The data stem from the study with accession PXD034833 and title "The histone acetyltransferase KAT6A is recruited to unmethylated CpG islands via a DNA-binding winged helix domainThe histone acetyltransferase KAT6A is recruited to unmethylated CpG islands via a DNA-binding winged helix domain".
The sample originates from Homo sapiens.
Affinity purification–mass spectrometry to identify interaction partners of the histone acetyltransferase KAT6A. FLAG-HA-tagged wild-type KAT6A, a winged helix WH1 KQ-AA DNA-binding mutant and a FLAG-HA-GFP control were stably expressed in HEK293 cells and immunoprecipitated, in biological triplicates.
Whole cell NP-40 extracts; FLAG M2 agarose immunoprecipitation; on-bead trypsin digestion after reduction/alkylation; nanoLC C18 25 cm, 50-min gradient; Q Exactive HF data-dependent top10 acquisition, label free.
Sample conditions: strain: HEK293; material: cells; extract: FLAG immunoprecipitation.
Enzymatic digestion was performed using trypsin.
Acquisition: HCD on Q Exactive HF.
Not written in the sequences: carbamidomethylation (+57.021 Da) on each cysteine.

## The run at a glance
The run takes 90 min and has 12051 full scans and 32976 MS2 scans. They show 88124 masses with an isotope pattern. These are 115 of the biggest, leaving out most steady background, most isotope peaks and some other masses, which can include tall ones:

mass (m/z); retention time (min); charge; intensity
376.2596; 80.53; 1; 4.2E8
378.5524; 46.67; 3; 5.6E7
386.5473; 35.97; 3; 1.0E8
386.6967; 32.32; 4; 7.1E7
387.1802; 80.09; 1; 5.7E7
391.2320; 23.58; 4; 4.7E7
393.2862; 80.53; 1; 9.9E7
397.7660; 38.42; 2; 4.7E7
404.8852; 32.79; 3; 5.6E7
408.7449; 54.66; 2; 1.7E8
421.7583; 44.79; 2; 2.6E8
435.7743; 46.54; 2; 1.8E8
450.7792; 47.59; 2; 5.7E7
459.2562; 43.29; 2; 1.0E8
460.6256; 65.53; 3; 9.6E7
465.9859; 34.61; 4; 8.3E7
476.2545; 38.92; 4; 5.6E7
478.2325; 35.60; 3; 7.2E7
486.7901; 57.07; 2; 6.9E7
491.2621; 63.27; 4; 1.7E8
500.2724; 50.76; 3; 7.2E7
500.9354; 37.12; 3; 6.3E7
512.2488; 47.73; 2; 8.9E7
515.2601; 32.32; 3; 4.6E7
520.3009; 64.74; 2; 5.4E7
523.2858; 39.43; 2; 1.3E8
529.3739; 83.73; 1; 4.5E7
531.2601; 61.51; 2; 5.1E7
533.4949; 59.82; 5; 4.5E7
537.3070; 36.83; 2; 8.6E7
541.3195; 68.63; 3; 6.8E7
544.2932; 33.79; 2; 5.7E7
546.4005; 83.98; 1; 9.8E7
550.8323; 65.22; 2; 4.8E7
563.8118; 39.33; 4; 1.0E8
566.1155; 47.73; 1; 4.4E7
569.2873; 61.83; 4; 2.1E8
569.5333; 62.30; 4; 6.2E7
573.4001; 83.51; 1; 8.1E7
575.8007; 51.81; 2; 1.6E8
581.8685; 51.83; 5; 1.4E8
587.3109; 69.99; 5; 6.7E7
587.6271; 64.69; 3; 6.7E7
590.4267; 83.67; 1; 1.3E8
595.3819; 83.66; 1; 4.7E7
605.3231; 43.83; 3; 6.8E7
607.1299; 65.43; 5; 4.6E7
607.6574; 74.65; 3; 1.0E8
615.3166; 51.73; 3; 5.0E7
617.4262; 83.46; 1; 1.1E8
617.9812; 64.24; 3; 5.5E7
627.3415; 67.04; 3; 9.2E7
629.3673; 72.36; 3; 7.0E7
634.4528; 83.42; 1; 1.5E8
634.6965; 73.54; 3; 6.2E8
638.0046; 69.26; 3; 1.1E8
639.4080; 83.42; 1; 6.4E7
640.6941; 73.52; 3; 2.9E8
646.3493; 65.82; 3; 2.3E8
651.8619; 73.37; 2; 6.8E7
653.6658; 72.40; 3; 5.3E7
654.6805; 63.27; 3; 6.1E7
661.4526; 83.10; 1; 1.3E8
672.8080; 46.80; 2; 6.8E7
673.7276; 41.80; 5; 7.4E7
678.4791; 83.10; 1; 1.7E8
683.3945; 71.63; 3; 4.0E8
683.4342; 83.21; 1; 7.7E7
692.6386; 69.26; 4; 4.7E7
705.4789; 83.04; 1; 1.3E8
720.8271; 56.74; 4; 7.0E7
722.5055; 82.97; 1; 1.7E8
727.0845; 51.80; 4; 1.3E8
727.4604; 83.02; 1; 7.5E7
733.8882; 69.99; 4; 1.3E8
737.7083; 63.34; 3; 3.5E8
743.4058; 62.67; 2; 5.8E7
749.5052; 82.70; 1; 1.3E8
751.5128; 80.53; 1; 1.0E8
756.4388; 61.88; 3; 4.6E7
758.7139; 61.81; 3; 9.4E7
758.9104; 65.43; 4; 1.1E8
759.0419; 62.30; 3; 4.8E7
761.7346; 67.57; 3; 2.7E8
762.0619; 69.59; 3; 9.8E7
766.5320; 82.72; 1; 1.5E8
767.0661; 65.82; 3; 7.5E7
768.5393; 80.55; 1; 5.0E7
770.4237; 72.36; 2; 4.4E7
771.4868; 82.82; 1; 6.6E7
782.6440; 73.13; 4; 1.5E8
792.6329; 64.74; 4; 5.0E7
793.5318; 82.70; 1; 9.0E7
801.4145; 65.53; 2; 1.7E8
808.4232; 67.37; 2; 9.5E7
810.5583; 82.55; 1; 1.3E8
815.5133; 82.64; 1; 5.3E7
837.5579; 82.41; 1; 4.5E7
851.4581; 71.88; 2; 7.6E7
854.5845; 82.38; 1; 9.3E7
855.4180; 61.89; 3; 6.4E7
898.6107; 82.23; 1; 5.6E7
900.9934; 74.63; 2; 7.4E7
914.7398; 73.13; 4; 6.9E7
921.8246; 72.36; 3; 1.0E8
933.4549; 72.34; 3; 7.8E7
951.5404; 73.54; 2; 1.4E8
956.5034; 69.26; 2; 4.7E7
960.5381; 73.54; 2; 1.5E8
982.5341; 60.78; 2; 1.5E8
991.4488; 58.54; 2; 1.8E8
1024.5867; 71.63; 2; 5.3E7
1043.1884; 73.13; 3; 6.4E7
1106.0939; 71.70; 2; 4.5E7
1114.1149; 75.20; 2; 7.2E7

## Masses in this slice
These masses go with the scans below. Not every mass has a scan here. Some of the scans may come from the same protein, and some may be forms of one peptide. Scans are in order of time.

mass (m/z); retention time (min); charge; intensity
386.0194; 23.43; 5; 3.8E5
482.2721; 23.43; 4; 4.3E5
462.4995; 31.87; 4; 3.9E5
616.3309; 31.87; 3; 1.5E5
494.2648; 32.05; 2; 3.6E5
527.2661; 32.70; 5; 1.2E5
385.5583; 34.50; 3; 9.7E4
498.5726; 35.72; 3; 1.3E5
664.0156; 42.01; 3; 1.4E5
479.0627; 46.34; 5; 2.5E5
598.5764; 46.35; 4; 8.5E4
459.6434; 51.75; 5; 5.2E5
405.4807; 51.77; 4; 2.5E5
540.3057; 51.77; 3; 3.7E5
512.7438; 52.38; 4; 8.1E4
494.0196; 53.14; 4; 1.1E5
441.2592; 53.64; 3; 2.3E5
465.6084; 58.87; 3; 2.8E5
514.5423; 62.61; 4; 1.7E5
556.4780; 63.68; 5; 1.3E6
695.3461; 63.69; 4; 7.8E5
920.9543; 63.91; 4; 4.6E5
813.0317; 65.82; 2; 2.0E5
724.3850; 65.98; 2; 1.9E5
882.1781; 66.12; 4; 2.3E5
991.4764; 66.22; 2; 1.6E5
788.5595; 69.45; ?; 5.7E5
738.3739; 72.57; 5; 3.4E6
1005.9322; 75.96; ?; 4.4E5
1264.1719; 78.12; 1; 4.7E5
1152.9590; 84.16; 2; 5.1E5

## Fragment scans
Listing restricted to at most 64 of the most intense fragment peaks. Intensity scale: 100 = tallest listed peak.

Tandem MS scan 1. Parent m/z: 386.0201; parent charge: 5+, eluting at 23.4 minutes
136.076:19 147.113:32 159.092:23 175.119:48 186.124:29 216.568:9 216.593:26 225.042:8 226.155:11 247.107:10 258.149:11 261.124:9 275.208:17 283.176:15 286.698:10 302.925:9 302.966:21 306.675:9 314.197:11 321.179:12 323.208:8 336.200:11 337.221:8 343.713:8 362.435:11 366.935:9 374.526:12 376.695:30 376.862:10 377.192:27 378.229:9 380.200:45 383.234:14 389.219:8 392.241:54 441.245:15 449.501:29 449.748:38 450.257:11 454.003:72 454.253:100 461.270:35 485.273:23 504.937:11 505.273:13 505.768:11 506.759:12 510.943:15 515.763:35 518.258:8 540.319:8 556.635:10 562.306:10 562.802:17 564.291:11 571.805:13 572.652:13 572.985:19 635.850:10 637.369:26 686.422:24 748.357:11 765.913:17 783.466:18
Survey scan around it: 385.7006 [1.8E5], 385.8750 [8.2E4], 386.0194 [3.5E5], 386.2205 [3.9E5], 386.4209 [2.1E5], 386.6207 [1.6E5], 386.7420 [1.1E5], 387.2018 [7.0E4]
Top candidate: IPGKPYKETEPPKGEKK
Estimated confidence: almost certain
Assigned peaks:
ion	m/z
imm(Y)	136.076
y1	147.113
y2	275.208
internal-PGK	283.176
internal-PPK	323.208
y6²⁺	343.713
y7-H2O²⁺	383.234
internal-KPY	389.219
y7²⁺	392.241
y4	461.270
y13³⁺	510.943
internal-PYKE	518.258
y10-H2O²⁺	562.802
y10²⁺	571.805
y15³⁺	572.652
y15³⁺ iso1	572.985
y11²⁺	635.850
internal-PPKGEK	637.369
y6	686.422
y13²⁺	765.913
y7	783.466

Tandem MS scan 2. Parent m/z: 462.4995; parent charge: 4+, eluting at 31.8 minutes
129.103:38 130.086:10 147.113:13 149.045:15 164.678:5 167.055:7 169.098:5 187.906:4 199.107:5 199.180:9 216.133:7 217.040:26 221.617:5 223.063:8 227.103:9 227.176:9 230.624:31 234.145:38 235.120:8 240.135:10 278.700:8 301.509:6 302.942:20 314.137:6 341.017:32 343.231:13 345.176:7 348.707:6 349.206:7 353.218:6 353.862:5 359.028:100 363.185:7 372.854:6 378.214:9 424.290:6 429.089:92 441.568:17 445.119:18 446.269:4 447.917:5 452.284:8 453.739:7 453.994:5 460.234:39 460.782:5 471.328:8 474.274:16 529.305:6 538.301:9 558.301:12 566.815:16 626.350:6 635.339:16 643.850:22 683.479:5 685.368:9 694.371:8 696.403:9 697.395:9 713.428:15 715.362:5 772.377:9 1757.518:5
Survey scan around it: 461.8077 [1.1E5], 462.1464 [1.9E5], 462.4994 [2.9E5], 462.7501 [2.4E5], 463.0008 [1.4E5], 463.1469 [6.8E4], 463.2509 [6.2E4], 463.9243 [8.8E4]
Top candidate: KRVSLEPHQGPGTPESK
Estimated confidence: almost certain
Assigned peaks:
ion	m/z
y1-H2O	129.103
y1-NH3	130.086
y1	147.113
y2-H2O	216.133
y4-H2O²⁺	221.617
y4²⁺	230.624
y2	234.145
internal-PES	314.137
y3-H2O	345.176
b6-NH3²⁺	348.707
y3	363.185
b10³⁺	378.214
y4	460.234
b8²⁺	474.274
b9-H2O²⁺	529.305
b9²⁺	538.301
b10-NH3²⁺	558.301
b10²⁺	566.815
b12-NH3²⁺	635.339
b12²⁺	643.850
b13-H2O²⁺	685.368
b13²⁺	694.371
b6-NH3	696.403
b6	713.428
y7	715.362
y8	772.377

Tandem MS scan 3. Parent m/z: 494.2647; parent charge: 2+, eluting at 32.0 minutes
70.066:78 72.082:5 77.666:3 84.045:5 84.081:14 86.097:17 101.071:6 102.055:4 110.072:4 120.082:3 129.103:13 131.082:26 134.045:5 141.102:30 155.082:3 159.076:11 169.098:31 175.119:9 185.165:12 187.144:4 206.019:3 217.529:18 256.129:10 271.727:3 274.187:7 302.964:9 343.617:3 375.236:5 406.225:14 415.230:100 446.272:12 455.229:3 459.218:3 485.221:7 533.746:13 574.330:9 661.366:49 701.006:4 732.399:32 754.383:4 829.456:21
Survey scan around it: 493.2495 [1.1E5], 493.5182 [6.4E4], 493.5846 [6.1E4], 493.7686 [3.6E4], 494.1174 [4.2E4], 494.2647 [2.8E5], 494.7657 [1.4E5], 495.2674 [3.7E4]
Top candidate: SAPASQASLR
Estimated confidence: almost certain
Assigned peaks:
ion	m/z
imm(P)	70.066
imm(Q-NH3)	84.045
imm(L/I)	86.097
imm(Q)	101.071
a2	131.082
internal-AP-CO	141.102
b2	159.076
internal-AP	169.098
y1	175.119
b3	256.129
y3	375.236
y8-H2O²⁺	406.225
y8²⁺	415.230
y4	446.272
y5	574.330
y6	661.366
y7	732.399
y8	829.456

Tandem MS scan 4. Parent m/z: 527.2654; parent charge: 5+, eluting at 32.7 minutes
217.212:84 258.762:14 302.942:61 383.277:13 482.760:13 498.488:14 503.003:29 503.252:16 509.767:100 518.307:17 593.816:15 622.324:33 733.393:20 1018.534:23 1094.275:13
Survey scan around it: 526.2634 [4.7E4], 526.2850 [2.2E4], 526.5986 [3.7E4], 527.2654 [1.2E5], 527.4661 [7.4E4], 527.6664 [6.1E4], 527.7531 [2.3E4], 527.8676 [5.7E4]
Top candidate: HGGSHQSSKWTPVGPAPSTSQSQKR
Estimated confidence: about even
Assigned peaks:
ion	m/z
y9²⁺	509.767
y4	518.307
y11²⁺	593.816
y12²⁺	622.324
y6	733.393
y9	1018.534

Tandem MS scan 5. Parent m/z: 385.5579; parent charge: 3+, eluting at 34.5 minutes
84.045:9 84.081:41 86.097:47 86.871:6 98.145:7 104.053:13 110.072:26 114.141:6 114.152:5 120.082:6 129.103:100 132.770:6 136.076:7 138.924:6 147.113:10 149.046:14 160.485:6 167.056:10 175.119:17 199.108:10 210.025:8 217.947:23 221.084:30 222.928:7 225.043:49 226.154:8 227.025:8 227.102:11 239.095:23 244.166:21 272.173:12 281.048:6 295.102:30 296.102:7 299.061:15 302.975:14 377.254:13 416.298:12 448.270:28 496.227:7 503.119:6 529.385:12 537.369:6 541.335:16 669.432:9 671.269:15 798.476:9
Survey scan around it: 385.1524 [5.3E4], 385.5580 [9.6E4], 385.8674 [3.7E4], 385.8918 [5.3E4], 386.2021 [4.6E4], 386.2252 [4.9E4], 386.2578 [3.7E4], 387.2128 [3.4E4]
Top candidate: MKPEKPSLPK
Estimated confidence: highly likely
Assigned peaks:
ion	m/z
imm(E-H2O)	84.045
imm(K-NH3)	84.081
imm(L/I)	86.097
imm(M)	104.053
y1-H2O	129.103
y1	147.113
y2-H2O	226.154
y2	244.166
y8²⁺	448.270
y5	541.335
y6	669.432
y7	798.476

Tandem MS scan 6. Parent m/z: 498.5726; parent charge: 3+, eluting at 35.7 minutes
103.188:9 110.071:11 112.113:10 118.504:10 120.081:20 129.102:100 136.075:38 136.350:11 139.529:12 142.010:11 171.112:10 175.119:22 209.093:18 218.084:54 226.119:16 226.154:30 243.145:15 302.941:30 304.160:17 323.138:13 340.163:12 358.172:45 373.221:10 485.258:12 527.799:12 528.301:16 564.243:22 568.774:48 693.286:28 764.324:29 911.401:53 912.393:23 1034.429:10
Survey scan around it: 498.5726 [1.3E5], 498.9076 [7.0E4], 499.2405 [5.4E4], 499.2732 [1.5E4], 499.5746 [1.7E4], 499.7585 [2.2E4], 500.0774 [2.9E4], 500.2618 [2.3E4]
Top candidate: NKDPKFAEMEER
Estimated confidence: almost certain
Assigned peaks:
ion	m/z
imm(F)	120.081
y1	175.119
b2-NH3	226.119
internal-PK	226.154
b2	243.145
y2	304.160
b3-H2O	340.163
b3	358.172
internal-PKF	373.221
y4	564.243
y9²⁺	568.774
y5	693.286
y6	764.324
y7	911.401

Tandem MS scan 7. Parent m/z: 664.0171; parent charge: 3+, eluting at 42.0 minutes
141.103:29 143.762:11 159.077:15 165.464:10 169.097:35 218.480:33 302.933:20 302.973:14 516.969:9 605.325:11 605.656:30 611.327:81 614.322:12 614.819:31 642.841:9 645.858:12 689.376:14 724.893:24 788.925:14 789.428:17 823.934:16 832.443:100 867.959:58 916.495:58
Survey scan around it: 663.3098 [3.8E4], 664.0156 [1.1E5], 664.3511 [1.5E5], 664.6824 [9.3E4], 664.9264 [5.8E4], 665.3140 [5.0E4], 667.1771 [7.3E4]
Top candidate: SAPASQASLRATSSTQSLAR
Estimated confidence: highly likely
Assigned peaks:
ion	m/z
internal-AP-CO	141.103
b2	159.077
internal-AP	169.097
y18³⁺	611.327
b13²⁺	614.819
y12²⁺	645.858
y13²⁺	689.376
y14²⁺	724.893
y15²⁺	788.925
y15²⁺ iso1	789.428
y16-NH3²⁺	823.934
y16²⁺	832.443
y17²⁺	867.959
y18²⁺	916.495

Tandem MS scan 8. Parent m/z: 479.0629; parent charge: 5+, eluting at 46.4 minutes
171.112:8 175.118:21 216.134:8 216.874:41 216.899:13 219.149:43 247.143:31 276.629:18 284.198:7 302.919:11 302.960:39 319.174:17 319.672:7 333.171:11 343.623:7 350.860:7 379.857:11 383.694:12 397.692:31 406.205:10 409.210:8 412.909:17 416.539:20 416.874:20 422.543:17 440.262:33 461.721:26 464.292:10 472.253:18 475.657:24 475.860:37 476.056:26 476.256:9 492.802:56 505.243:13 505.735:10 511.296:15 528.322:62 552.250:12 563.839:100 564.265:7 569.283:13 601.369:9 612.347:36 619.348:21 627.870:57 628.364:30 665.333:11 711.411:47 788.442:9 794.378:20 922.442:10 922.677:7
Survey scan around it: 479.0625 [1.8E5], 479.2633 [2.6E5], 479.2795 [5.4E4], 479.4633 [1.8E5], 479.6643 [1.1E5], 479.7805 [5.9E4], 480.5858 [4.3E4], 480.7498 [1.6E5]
Top candidate: HREELEQSKQAAGGLRAELLR
Estimated confidence: almost certain
Assigned peaks:
ion	m/z
internal-GL	171.112
y1	175.118
internal-SK	216.134
b4²⁺	276.629
b5²⁺	333.171
b9³⁺	379.857
b6²⁺	397.692
b10³⁺	422.543
b7²⁺	461.721
y8²⁺	464.292
internal-QSKQ	472.253
p-NH3⁵⁺	475.657
p-NH3⁵⁺ iso1	475.860
p-NH3⁵⁺ iso2	476.056
p-NH3⁵⁺ iso3	476.256
y9²⁺	492.802
b8²⁺	505.243
y10²⁺	528.322
b4	552.250
y11²⁺	563.839
b9²⁺	569.283
y5	601.369
y12-NH3²⁺	619.348
y12²⁺	627.870
b5	665.333
b6	794.378
b7	922.442

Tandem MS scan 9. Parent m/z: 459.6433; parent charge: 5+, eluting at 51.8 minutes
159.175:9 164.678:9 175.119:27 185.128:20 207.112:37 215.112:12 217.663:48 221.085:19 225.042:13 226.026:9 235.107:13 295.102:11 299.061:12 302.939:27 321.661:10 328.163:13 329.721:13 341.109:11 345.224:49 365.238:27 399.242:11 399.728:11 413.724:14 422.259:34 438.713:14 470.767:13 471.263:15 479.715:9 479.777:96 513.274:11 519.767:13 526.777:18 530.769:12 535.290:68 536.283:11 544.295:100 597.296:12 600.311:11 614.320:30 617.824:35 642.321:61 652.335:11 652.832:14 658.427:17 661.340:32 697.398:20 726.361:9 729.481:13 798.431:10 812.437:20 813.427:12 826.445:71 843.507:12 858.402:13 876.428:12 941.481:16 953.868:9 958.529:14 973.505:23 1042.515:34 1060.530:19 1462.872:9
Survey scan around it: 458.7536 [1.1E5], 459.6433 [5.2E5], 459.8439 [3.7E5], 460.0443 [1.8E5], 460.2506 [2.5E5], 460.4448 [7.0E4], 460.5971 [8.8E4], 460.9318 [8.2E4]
Top candidate: AIIRENEFSFEDNAIRGGKK
Estimated confidence: almost certain
Assigned peaks:
ion	m/z
b2	185.128
internal-FS-CO	207.112
internal-FS	235.107
y6²⁺	329.721
y7²⁺	365.238
internal-RGGK	399.242
b7²⁺	413.724
y8²⁺	422.259
y9-H2O²⁺	470.767
y9-NH3²⁺	471.263
y9²⁺	479.777
internal-IREN	513.274
b9²⁺	530.769
y10-H2O²⁺	535.290
y10²⁺	544.295
y11²⁺	617.824
y12-H2O²⁺	652.335
y12-NH3²⁺	652.832
y6	658.427
y12²⁺	661.340
b6	697.398
y13-NH3²⁺	726.361
y7	729.481
b7	826.445
y8	843.507
y9	958.529
b8	973.505
b9-H2O	1042.515
b9	1060.530

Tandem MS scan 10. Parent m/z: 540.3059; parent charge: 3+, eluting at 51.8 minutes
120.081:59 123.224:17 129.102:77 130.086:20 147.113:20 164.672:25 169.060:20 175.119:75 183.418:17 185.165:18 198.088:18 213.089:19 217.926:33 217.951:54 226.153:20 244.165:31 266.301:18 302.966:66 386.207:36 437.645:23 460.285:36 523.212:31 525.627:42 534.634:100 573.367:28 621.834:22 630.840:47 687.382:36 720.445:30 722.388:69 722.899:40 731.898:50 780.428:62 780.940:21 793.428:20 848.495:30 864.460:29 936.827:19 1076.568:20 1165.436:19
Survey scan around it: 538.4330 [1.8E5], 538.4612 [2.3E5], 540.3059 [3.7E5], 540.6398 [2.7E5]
Top candidate: RTERVEQFLTIAR
Estimated confidence: almost certain
Assigned peaks:
ion	m/z
imm(F)	120.081
y1	175.119
b6²⁺	386.207
y4	460.285
p-NH3³⁺	534.634
y5	573.367
b10-H2O²⁺	621.834
b10²⁺	630.840
b11²⁺	687.382
y6	720.445
b12²⁺	722.899
y12²⁺	731.898
y7	848.495

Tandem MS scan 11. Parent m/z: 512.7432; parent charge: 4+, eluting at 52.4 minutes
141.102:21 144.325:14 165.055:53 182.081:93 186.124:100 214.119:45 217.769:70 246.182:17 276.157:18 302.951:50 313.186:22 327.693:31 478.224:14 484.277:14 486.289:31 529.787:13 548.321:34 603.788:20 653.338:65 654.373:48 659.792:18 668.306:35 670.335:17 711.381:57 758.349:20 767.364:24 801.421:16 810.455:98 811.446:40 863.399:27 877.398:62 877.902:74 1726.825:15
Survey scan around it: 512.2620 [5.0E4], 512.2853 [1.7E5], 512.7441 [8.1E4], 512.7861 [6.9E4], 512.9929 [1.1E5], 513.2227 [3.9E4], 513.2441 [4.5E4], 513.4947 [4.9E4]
Top candidate: YLDRYRDSHEPTYGIY
Estimated confidence: highly likely
Assigned peaks:
ion	m/z
y1	182.081
b11³⁺	478.224
b9²⁺	603.788
b10-NH3²⁺	659.792
b10²⁺	668.306
b12-H2O²⁺	758.349
b12²⁺	767.364
b14²⁺	877.398
y14-NH3²⁺	877.902

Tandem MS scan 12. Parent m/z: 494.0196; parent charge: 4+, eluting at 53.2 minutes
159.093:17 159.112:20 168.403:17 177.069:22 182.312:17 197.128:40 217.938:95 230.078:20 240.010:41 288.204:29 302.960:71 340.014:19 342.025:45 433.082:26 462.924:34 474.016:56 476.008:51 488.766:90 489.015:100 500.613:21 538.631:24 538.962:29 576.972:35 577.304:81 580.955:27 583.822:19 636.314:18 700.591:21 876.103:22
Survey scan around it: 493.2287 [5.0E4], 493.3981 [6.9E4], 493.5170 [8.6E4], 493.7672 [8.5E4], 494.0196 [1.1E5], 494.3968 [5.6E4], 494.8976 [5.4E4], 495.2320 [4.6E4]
Top candidate: unassigned

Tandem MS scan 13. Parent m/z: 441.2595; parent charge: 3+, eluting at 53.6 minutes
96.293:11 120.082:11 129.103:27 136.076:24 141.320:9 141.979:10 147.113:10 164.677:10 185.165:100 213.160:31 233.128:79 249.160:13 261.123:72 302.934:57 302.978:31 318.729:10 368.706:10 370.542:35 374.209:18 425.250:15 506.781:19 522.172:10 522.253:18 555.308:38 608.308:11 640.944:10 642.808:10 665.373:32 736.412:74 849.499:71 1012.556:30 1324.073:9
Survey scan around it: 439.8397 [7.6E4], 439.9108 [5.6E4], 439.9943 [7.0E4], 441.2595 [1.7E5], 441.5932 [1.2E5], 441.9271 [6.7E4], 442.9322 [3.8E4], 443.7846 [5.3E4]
Top candidate: VIPYIASQFRK
Estimated confidence: almost certain
Assigned peaks:
ion	m/z
imm(F)	120.082
y1-H2O	129.103
imm(Y)	136.076
y1	147.113
a2	185.165
b2	213.160
internal-PY-CO	233.128
internal-PY	261.123
y6²⁺	368.706
y9³⁺	370.542
internal-IPY	374.209
y7²⁺	425.250
y8²⁺	506.781
y9²⁺	555.308
y5	665.373
y6	736.412
y7	849.499
y8	1012.556

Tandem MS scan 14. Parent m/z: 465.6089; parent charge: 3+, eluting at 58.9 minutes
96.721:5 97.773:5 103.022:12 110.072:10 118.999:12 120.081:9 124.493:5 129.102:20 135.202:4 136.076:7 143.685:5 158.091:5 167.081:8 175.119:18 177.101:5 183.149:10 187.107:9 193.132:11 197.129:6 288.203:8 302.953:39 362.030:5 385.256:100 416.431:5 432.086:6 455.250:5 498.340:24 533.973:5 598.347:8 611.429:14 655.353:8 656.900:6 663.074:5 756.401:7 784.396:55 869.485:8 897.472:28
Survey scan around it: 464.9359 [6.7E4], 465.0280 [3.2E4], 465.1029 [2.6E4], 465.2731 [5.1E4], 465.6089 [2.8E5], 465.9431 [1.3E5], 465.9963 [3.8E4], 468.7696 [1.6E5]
Top candidate: AQRELGELIPLR
Estimated confidence: almost certain
Assigned peaks:
ion	m/z
y1-NH3	158.091
y1	175.119
y3²⁺	193.132
y2	288.203
y3	385.256
y4	498.340
y5	611.429
b6	655.353
a7	756.401
b7	784.396
a8	869.485
b8	897.472

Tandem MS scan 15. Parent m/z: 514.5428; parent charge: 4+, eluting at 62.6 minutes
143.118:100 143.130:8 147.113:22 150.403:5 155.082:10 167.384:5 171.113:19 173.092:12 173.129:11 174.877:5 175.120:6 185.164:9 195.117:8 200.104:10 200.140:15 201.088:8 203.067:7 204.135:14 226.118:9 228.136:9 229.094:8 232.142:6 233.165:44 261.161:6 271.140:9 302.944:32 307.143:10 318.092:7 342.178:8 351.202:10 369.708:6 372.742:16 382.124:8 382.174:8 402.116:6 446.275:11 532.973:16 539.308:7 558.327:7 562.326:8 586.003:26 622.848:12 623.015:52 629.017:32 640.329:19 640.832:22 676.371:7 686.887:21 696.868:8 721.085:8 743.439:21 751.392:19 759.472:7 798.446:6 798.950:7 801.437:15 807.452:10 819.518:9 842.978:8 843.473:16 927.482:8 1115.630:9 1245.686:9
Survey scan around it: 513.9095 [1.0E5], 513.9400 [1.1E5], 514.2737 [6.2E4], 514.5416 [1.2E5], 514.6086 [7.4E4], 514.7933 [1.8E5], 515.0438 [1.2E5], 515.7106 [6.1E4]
Top candidate: GLEAAQIKELEELRQTVK
Estimated confidence: almost certain
Assigned peaks:
ion	m/z
a2	143.118
y1	147.113
b2	171.113
internal-AAQ	271.140
y6²⁺	372.742
y9²⁺	558.327
y14³⁺	562.326
y15³⁺	586.003
y10²⁺	622.848
y16³⁺	629.017
y11²⁺	686.887
y12²⁺	743.439
y13-H2O²⁺	798.446
y13-NH3²⁺	798.950
y13²⁺	807.452
y14²⁺	842.978
y14²⁺ iso1	843.473
y9	1115.630

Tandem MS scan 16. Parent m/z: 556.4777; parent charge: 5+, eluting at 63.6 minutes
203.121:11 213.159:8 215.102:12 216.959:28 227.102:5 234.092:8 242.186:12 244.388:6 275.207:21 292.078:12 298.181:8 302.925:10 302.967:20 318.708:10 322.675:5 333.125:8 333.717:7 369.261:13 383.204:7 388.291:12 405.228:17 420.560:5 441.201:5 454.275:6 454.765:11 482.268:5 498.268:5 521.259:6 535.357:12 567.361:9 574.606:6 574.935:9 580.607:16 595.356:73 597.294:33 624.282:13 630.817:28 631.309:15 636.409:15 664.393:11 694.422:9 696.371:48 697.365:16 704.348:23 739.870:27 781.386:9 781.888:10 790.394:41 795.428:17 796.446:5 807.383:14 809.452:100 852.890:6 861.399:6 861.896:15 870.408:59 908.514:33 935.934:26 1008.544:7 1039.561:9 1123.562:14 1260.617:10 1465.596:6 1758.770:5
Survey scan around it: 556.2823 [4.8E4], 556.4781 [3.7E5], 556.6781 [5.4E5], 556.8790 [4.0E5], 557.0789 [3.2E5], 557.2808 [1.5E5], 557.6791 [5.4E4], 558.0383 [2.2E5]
Top candidate: LVRPEVDVMCTAFHDNEETFLKK
Estimated confidence: almost certain
Assigned peaks:
ion	m/z
b2	213.159
internal-VD	215.102
internal-PE	227.102
internal-LK	242.186
y2	275.207
internal-MC	292.078
b5²⁺	298.181
y5²⁺	318.708
internal-CTA	333.125
b3	369.261
internal-RPE	383.204
y3	388.291
b7²⁺	405.228
internal-PEVD	441.201
b8²⁺	454.765
internal-VRPE	482.268
y4	535.357
a5	567.361
y14³⁺	580.607
b5	595.356
y15³⁺	624.282
y10²⁺	630.817
y5	636.409
b6	694.422
y11²⁺	704.348
y12²⁺	739.870
y13-H2O²⁺	781.386
y13-NH3²⁺	781.888
y13²⁺	790.394
b7	809.452
y14-H2O²⁺	861.399
y14-NH3²⁺	861.896
y14²⁺	870.408
b8	908.514
y15²⁺	935.934
y8	1008.544
b9	1039.561
y9	1123.562
y10	1260.617

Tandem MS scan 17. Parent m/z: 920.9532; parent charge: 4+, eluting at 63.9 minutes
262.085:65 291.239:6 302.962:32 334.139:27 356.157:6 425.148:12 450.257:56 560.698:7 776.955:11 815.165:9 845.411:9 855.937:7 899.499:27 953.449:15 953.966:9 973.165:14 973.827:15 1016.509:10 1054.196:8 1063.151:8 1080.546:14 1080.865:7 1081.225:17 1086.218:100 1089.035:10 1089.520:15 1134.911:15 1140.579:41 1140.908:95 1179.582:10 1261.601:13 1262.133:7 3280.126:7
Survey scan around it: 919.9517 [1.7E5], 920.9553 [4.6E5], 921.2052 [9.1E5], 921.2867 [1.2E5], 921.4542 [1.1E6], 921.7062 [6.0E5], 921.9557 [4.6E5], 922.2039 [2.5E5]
Top candidate: TCYPLESRPSLSLGTITDEEMKTGDPQETLRR
Estimated confidence: about even
Assigned peaks:
ion	m/z
b2	262.085
b3	425.148
y7²⁺	450.257
y14²⁺	845.411
y7	899.499
y16²⁺	953.449
y26³⁺	973.165
y29³⁺	1086.218
y19²⁺	1089.035
y30³⁺	1140.579
y30³⁺ iso1	1140.908

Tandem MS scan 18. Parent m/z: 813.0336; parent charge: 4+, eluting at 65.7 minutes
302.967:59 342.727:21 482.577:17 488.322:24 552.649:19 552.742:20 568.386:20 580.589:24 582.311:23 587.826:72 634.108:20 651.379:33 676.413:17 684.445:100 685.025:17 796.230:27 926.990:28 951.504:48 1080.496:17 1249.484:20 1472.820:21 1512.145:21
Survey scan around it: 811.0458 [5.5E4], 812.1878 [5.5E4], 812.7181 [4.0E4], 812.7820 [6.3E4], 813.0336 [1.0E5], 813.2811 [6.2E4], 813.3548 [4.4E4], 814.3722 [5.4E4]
Top candidate: no confident match

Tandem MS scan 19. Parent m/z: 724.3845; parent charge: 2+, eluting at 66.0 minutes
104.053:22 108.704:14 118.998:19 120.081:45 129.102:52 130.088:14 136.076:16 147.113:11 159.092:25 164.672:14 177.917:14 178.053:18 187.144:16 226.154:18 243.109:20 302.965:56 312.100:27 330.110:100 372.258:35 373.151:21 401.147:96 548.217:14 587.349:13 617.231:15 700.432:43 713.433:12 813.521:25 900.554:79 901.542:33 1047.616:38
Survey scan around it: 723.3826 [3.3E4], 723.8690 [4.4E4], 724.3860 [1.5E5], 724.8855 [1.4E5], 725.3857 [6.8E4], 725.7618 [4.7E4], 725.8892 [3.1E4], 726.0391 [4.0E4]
Top candidate: [-17.0265]-QSMAFSILNTPKK
Estimated confidence: almost certain
Assigned peaks:
ion	m/z
imm(M)	104.053
imm(F)	120.081
y1-H2O	129.102
y1-NH3	130.088
y1	147.113
internal-PK	226.154
b3-H2O	312.100
b3	330.110
y3	372.258
a4	373.151
b4	401.147
b5	548.217
y5	587.349
b6-H2O	617.231
y6	700.432
y7	813.521
y8	900.554
y9	1047.616

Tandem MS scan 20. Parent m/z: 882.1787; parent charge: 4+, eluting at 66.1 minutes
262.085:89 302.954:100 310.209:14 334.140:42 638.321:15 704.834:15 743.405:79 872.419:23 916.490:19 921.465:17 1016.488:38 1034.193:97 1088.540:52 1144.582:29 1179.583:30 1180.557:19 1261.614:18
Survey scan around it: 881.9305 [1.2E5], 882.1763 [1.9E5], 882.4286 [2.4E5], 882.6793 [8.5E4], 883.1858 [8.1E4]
Top candidate: TCYPLESRPSLSLGTITDEEMKTGDPQETLR via the M+1 peak
Estimated confidence: about even
Assigned peaks:
ion	m/z
b2	262.085
y11²⁺	638.321
y6	743.405
y9	1016.488
y28³⁺	1034.193
y29³⁺	1088.540
y10	1144.582

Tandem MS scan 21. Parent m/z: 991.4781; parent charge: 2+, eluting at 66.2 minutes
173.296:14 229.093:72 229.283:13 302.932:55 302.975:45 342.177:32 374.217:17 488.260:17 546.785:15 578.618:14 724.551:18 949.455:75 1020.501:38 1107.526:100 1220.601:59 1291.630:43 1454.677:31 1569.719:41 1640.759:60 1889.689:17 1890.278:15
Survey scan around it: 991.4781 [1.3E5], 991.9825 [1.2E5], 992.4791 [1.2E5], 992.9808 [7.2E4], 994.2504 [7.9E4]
Top candidate: NNIADYALSAGTTAMNAQR
Estimated confidence: almost certain
Assigned peaks:
ion	m/z
b2	229.093
b3	342.177
y3	374.217
y4	488.260
y9	949.455
y10	1020.501
y11	1107.526
y12	1220.601
y13	1291.630
y14	1454.677
y15	1569.719
y16	1640.759

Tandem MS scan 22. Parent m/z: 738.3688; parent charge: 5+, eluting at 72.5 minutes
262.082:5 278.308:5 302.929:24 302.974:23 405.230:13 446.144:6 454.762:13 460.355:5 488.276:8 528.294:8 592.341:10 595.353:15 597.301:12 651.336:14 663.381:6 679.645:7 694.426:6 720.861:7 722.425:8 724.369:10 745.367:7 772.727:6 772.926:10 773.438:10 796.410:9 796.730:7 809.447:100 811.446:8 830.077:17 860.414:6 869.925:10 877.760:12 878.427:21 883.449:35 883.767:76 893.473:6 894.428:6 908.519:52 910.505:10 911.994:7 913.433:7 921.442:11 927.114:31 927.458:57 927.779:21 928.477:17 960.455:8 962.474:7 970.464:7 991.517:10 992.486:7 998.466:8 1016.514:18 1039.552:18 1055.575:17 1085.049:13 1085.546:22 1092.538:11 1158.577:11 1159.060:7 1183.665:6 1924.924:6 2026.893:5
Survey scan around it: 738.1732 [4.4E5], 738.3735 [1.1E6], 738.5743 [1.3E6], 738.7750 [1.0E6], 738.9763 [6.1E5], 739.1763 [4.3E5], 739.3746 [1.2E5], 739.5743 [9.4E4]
Top candidate: LVRPEVDVMCTAFHDNEETFLKKYLYEIAR via the M+1 peak
Estimated confidence: about even
Lower-ranked matches: LVRPEVDVMCTAFHDN[+0.9840]EETFLKKYLYEIAR (less likely)
The extra dalton could be deamidation or an isotope peak.
Assigned peaks (top candidate):
ion	m/z
internal-CT	262.082
b7²⁺	405.230
b8²⁺	454.762
y4	488.276
y8²⁺	528.294
y9²⁺	592.341
b5	595.353
y5	651.336
b6	694.426
y11²⁺	722.425
y18³⁺	772.727
y12²⁺	772.926
y19³⁺	796.410
b7	809.447
y20³⁺	830.077
y21³⁺	883.449
y14-NH3²⁺	893.473
b8	908.519
y22³⁺	927.114
y24³⁺	998.466
y16²⁺	1016.514
b9	1039.552
y8	1055.575
y17²⁺	1085.049
y17²⁺ iso1	1085.546
y18²⁺	1158.577
y9	1183.665

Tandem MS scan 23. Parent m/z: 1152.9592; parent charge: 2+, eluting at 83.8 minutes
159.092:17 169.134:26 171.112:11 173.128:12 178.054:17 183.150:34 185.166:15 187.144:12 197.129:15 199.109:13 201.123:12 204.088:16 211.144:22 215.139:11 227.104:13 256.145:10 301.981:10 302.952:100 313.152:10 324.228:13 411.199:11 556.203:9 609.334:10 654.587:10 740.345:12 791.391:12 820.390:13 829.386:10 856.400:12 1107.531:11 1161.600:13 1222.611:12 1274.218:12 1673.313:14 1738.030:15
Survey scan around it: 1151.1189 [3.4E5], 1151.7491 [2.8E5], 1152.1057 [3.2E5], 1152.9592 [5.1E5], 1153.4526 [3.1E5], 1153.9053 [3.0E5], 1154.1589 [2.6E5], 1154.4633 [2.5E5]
Top candidate: unidentified

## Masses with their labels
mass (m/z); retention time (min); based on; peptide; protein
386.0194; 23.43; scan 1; IPGKPYKETEPPKGEKK; AFF4
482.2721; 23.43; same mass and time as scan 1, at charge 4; IPGKPYKETEPPKGEKK; AFF4
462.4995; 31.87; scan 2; KRVSLEPHQGPGTPESK; NUMA1
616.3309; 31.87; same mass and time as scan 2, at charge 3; KRVSLEPHQGPGTPESK; NUMA1
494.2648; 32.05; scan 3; SAPASQASLR; NUMA1
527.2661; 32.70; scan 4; HGGSHQSSKWTPVGPAPSTSQSQKR (uncertain); AFF4, if the peptide is right
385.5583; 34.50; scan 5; MKPEKPSLPK; DIDO1
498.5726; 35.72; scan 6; NKDPKFAEMEER; CHD4
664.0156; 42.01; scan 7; SAPASQASLRATSSTQSLAR; NUMA1
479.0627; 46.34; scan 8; HREELEQSKQAAGGLRAELLR; NUMA1
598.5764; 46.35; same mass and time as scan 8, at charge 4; HREELEQSKQAAGGLRAELLR; NUMA1
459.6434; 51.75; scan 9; AIIRENEFSFEDNAIRGGKK; CHD4
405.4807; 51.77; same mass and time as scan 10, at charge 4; RTERVEQFLTIAR; DIDO1
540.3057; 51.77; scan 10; RTERVEQFLTIAR; DIDO1
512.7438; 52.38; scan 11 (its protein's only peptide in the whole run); YLDRYRDSHEPTYGIY; MRPL38 (rests on one peptide)
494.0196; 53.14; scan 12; unlabelled; -
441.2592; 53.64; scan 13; VIPYIASQFRK; MDN1
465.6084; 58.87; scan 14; AQRELGELIPLR; NUMA1
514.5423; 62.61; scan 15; GLEAAQIKELEELRQTVK; NUMA1
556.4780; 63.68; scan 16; LVRPEVDVMCTAFHDNEETFLKK; ALB
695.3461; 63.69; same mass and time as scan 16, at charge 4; LVRPEVDVMCTAFHDNEETFLKK; ALB
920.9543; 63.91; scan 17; TCYPLESRPSLSLGTITDEEMKTGDPQETLRR (uncertain); NUMA1, if the peptide is right
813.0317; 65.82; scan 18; unlabelled; -
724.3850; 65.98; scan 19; [-17.0265]-QSMAFSILNTPKK; NUMA1
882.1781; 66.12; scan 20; TCYPLESRPSLSLGTITDEEMKTGDPQETLR via the M+1 peak (uncertain); NUMA1, if the peptide is right
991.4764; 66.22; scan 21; NNIADYALSAGTTAMNAQR; MDN1
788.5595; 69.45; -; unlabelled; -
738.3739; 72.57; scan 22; LVRPEVDVMCTAFHDNEETFLKKYLYEIAR via the M+1 peak (only a guess); ALB, if the peptide is right
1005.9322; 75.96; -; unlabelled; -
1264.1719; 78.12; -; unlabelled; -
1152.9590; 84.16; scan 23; unlabelled; -

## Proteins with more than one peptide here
- Scans 2, 3, 7, 8, 14, 15 and 19: 7 peptides of Nuclear mitotic apparatus protein 1 (NUMA1, Q14980). These scans cover residues 1071-1088, 1381-1413, 1840-1859, 1988-2004 and 2046-2058 of its 2115 residues. Scans 17 and 20 may belong here too.
- Scans 5 and 10: 2 peptides of Death-inducer obliterator 1 (DIDO1, Q9BTC0). These scans cover residues 70-82 and 445-454 of its 2240 residues.
- Scans 6 and 9: 2 peptides of Chromodomain-helicase-DNA-binding protein 4 (CHD4, Q14839). These scans cover residues 600-611 and 814-833 of its 1912 residues.
- Scans 13 and 21: 2 peptides of Midasin (MDN1, Q9NU22). These scans cover residues 1720-1738 and 5358-5368 of its 5596 residues.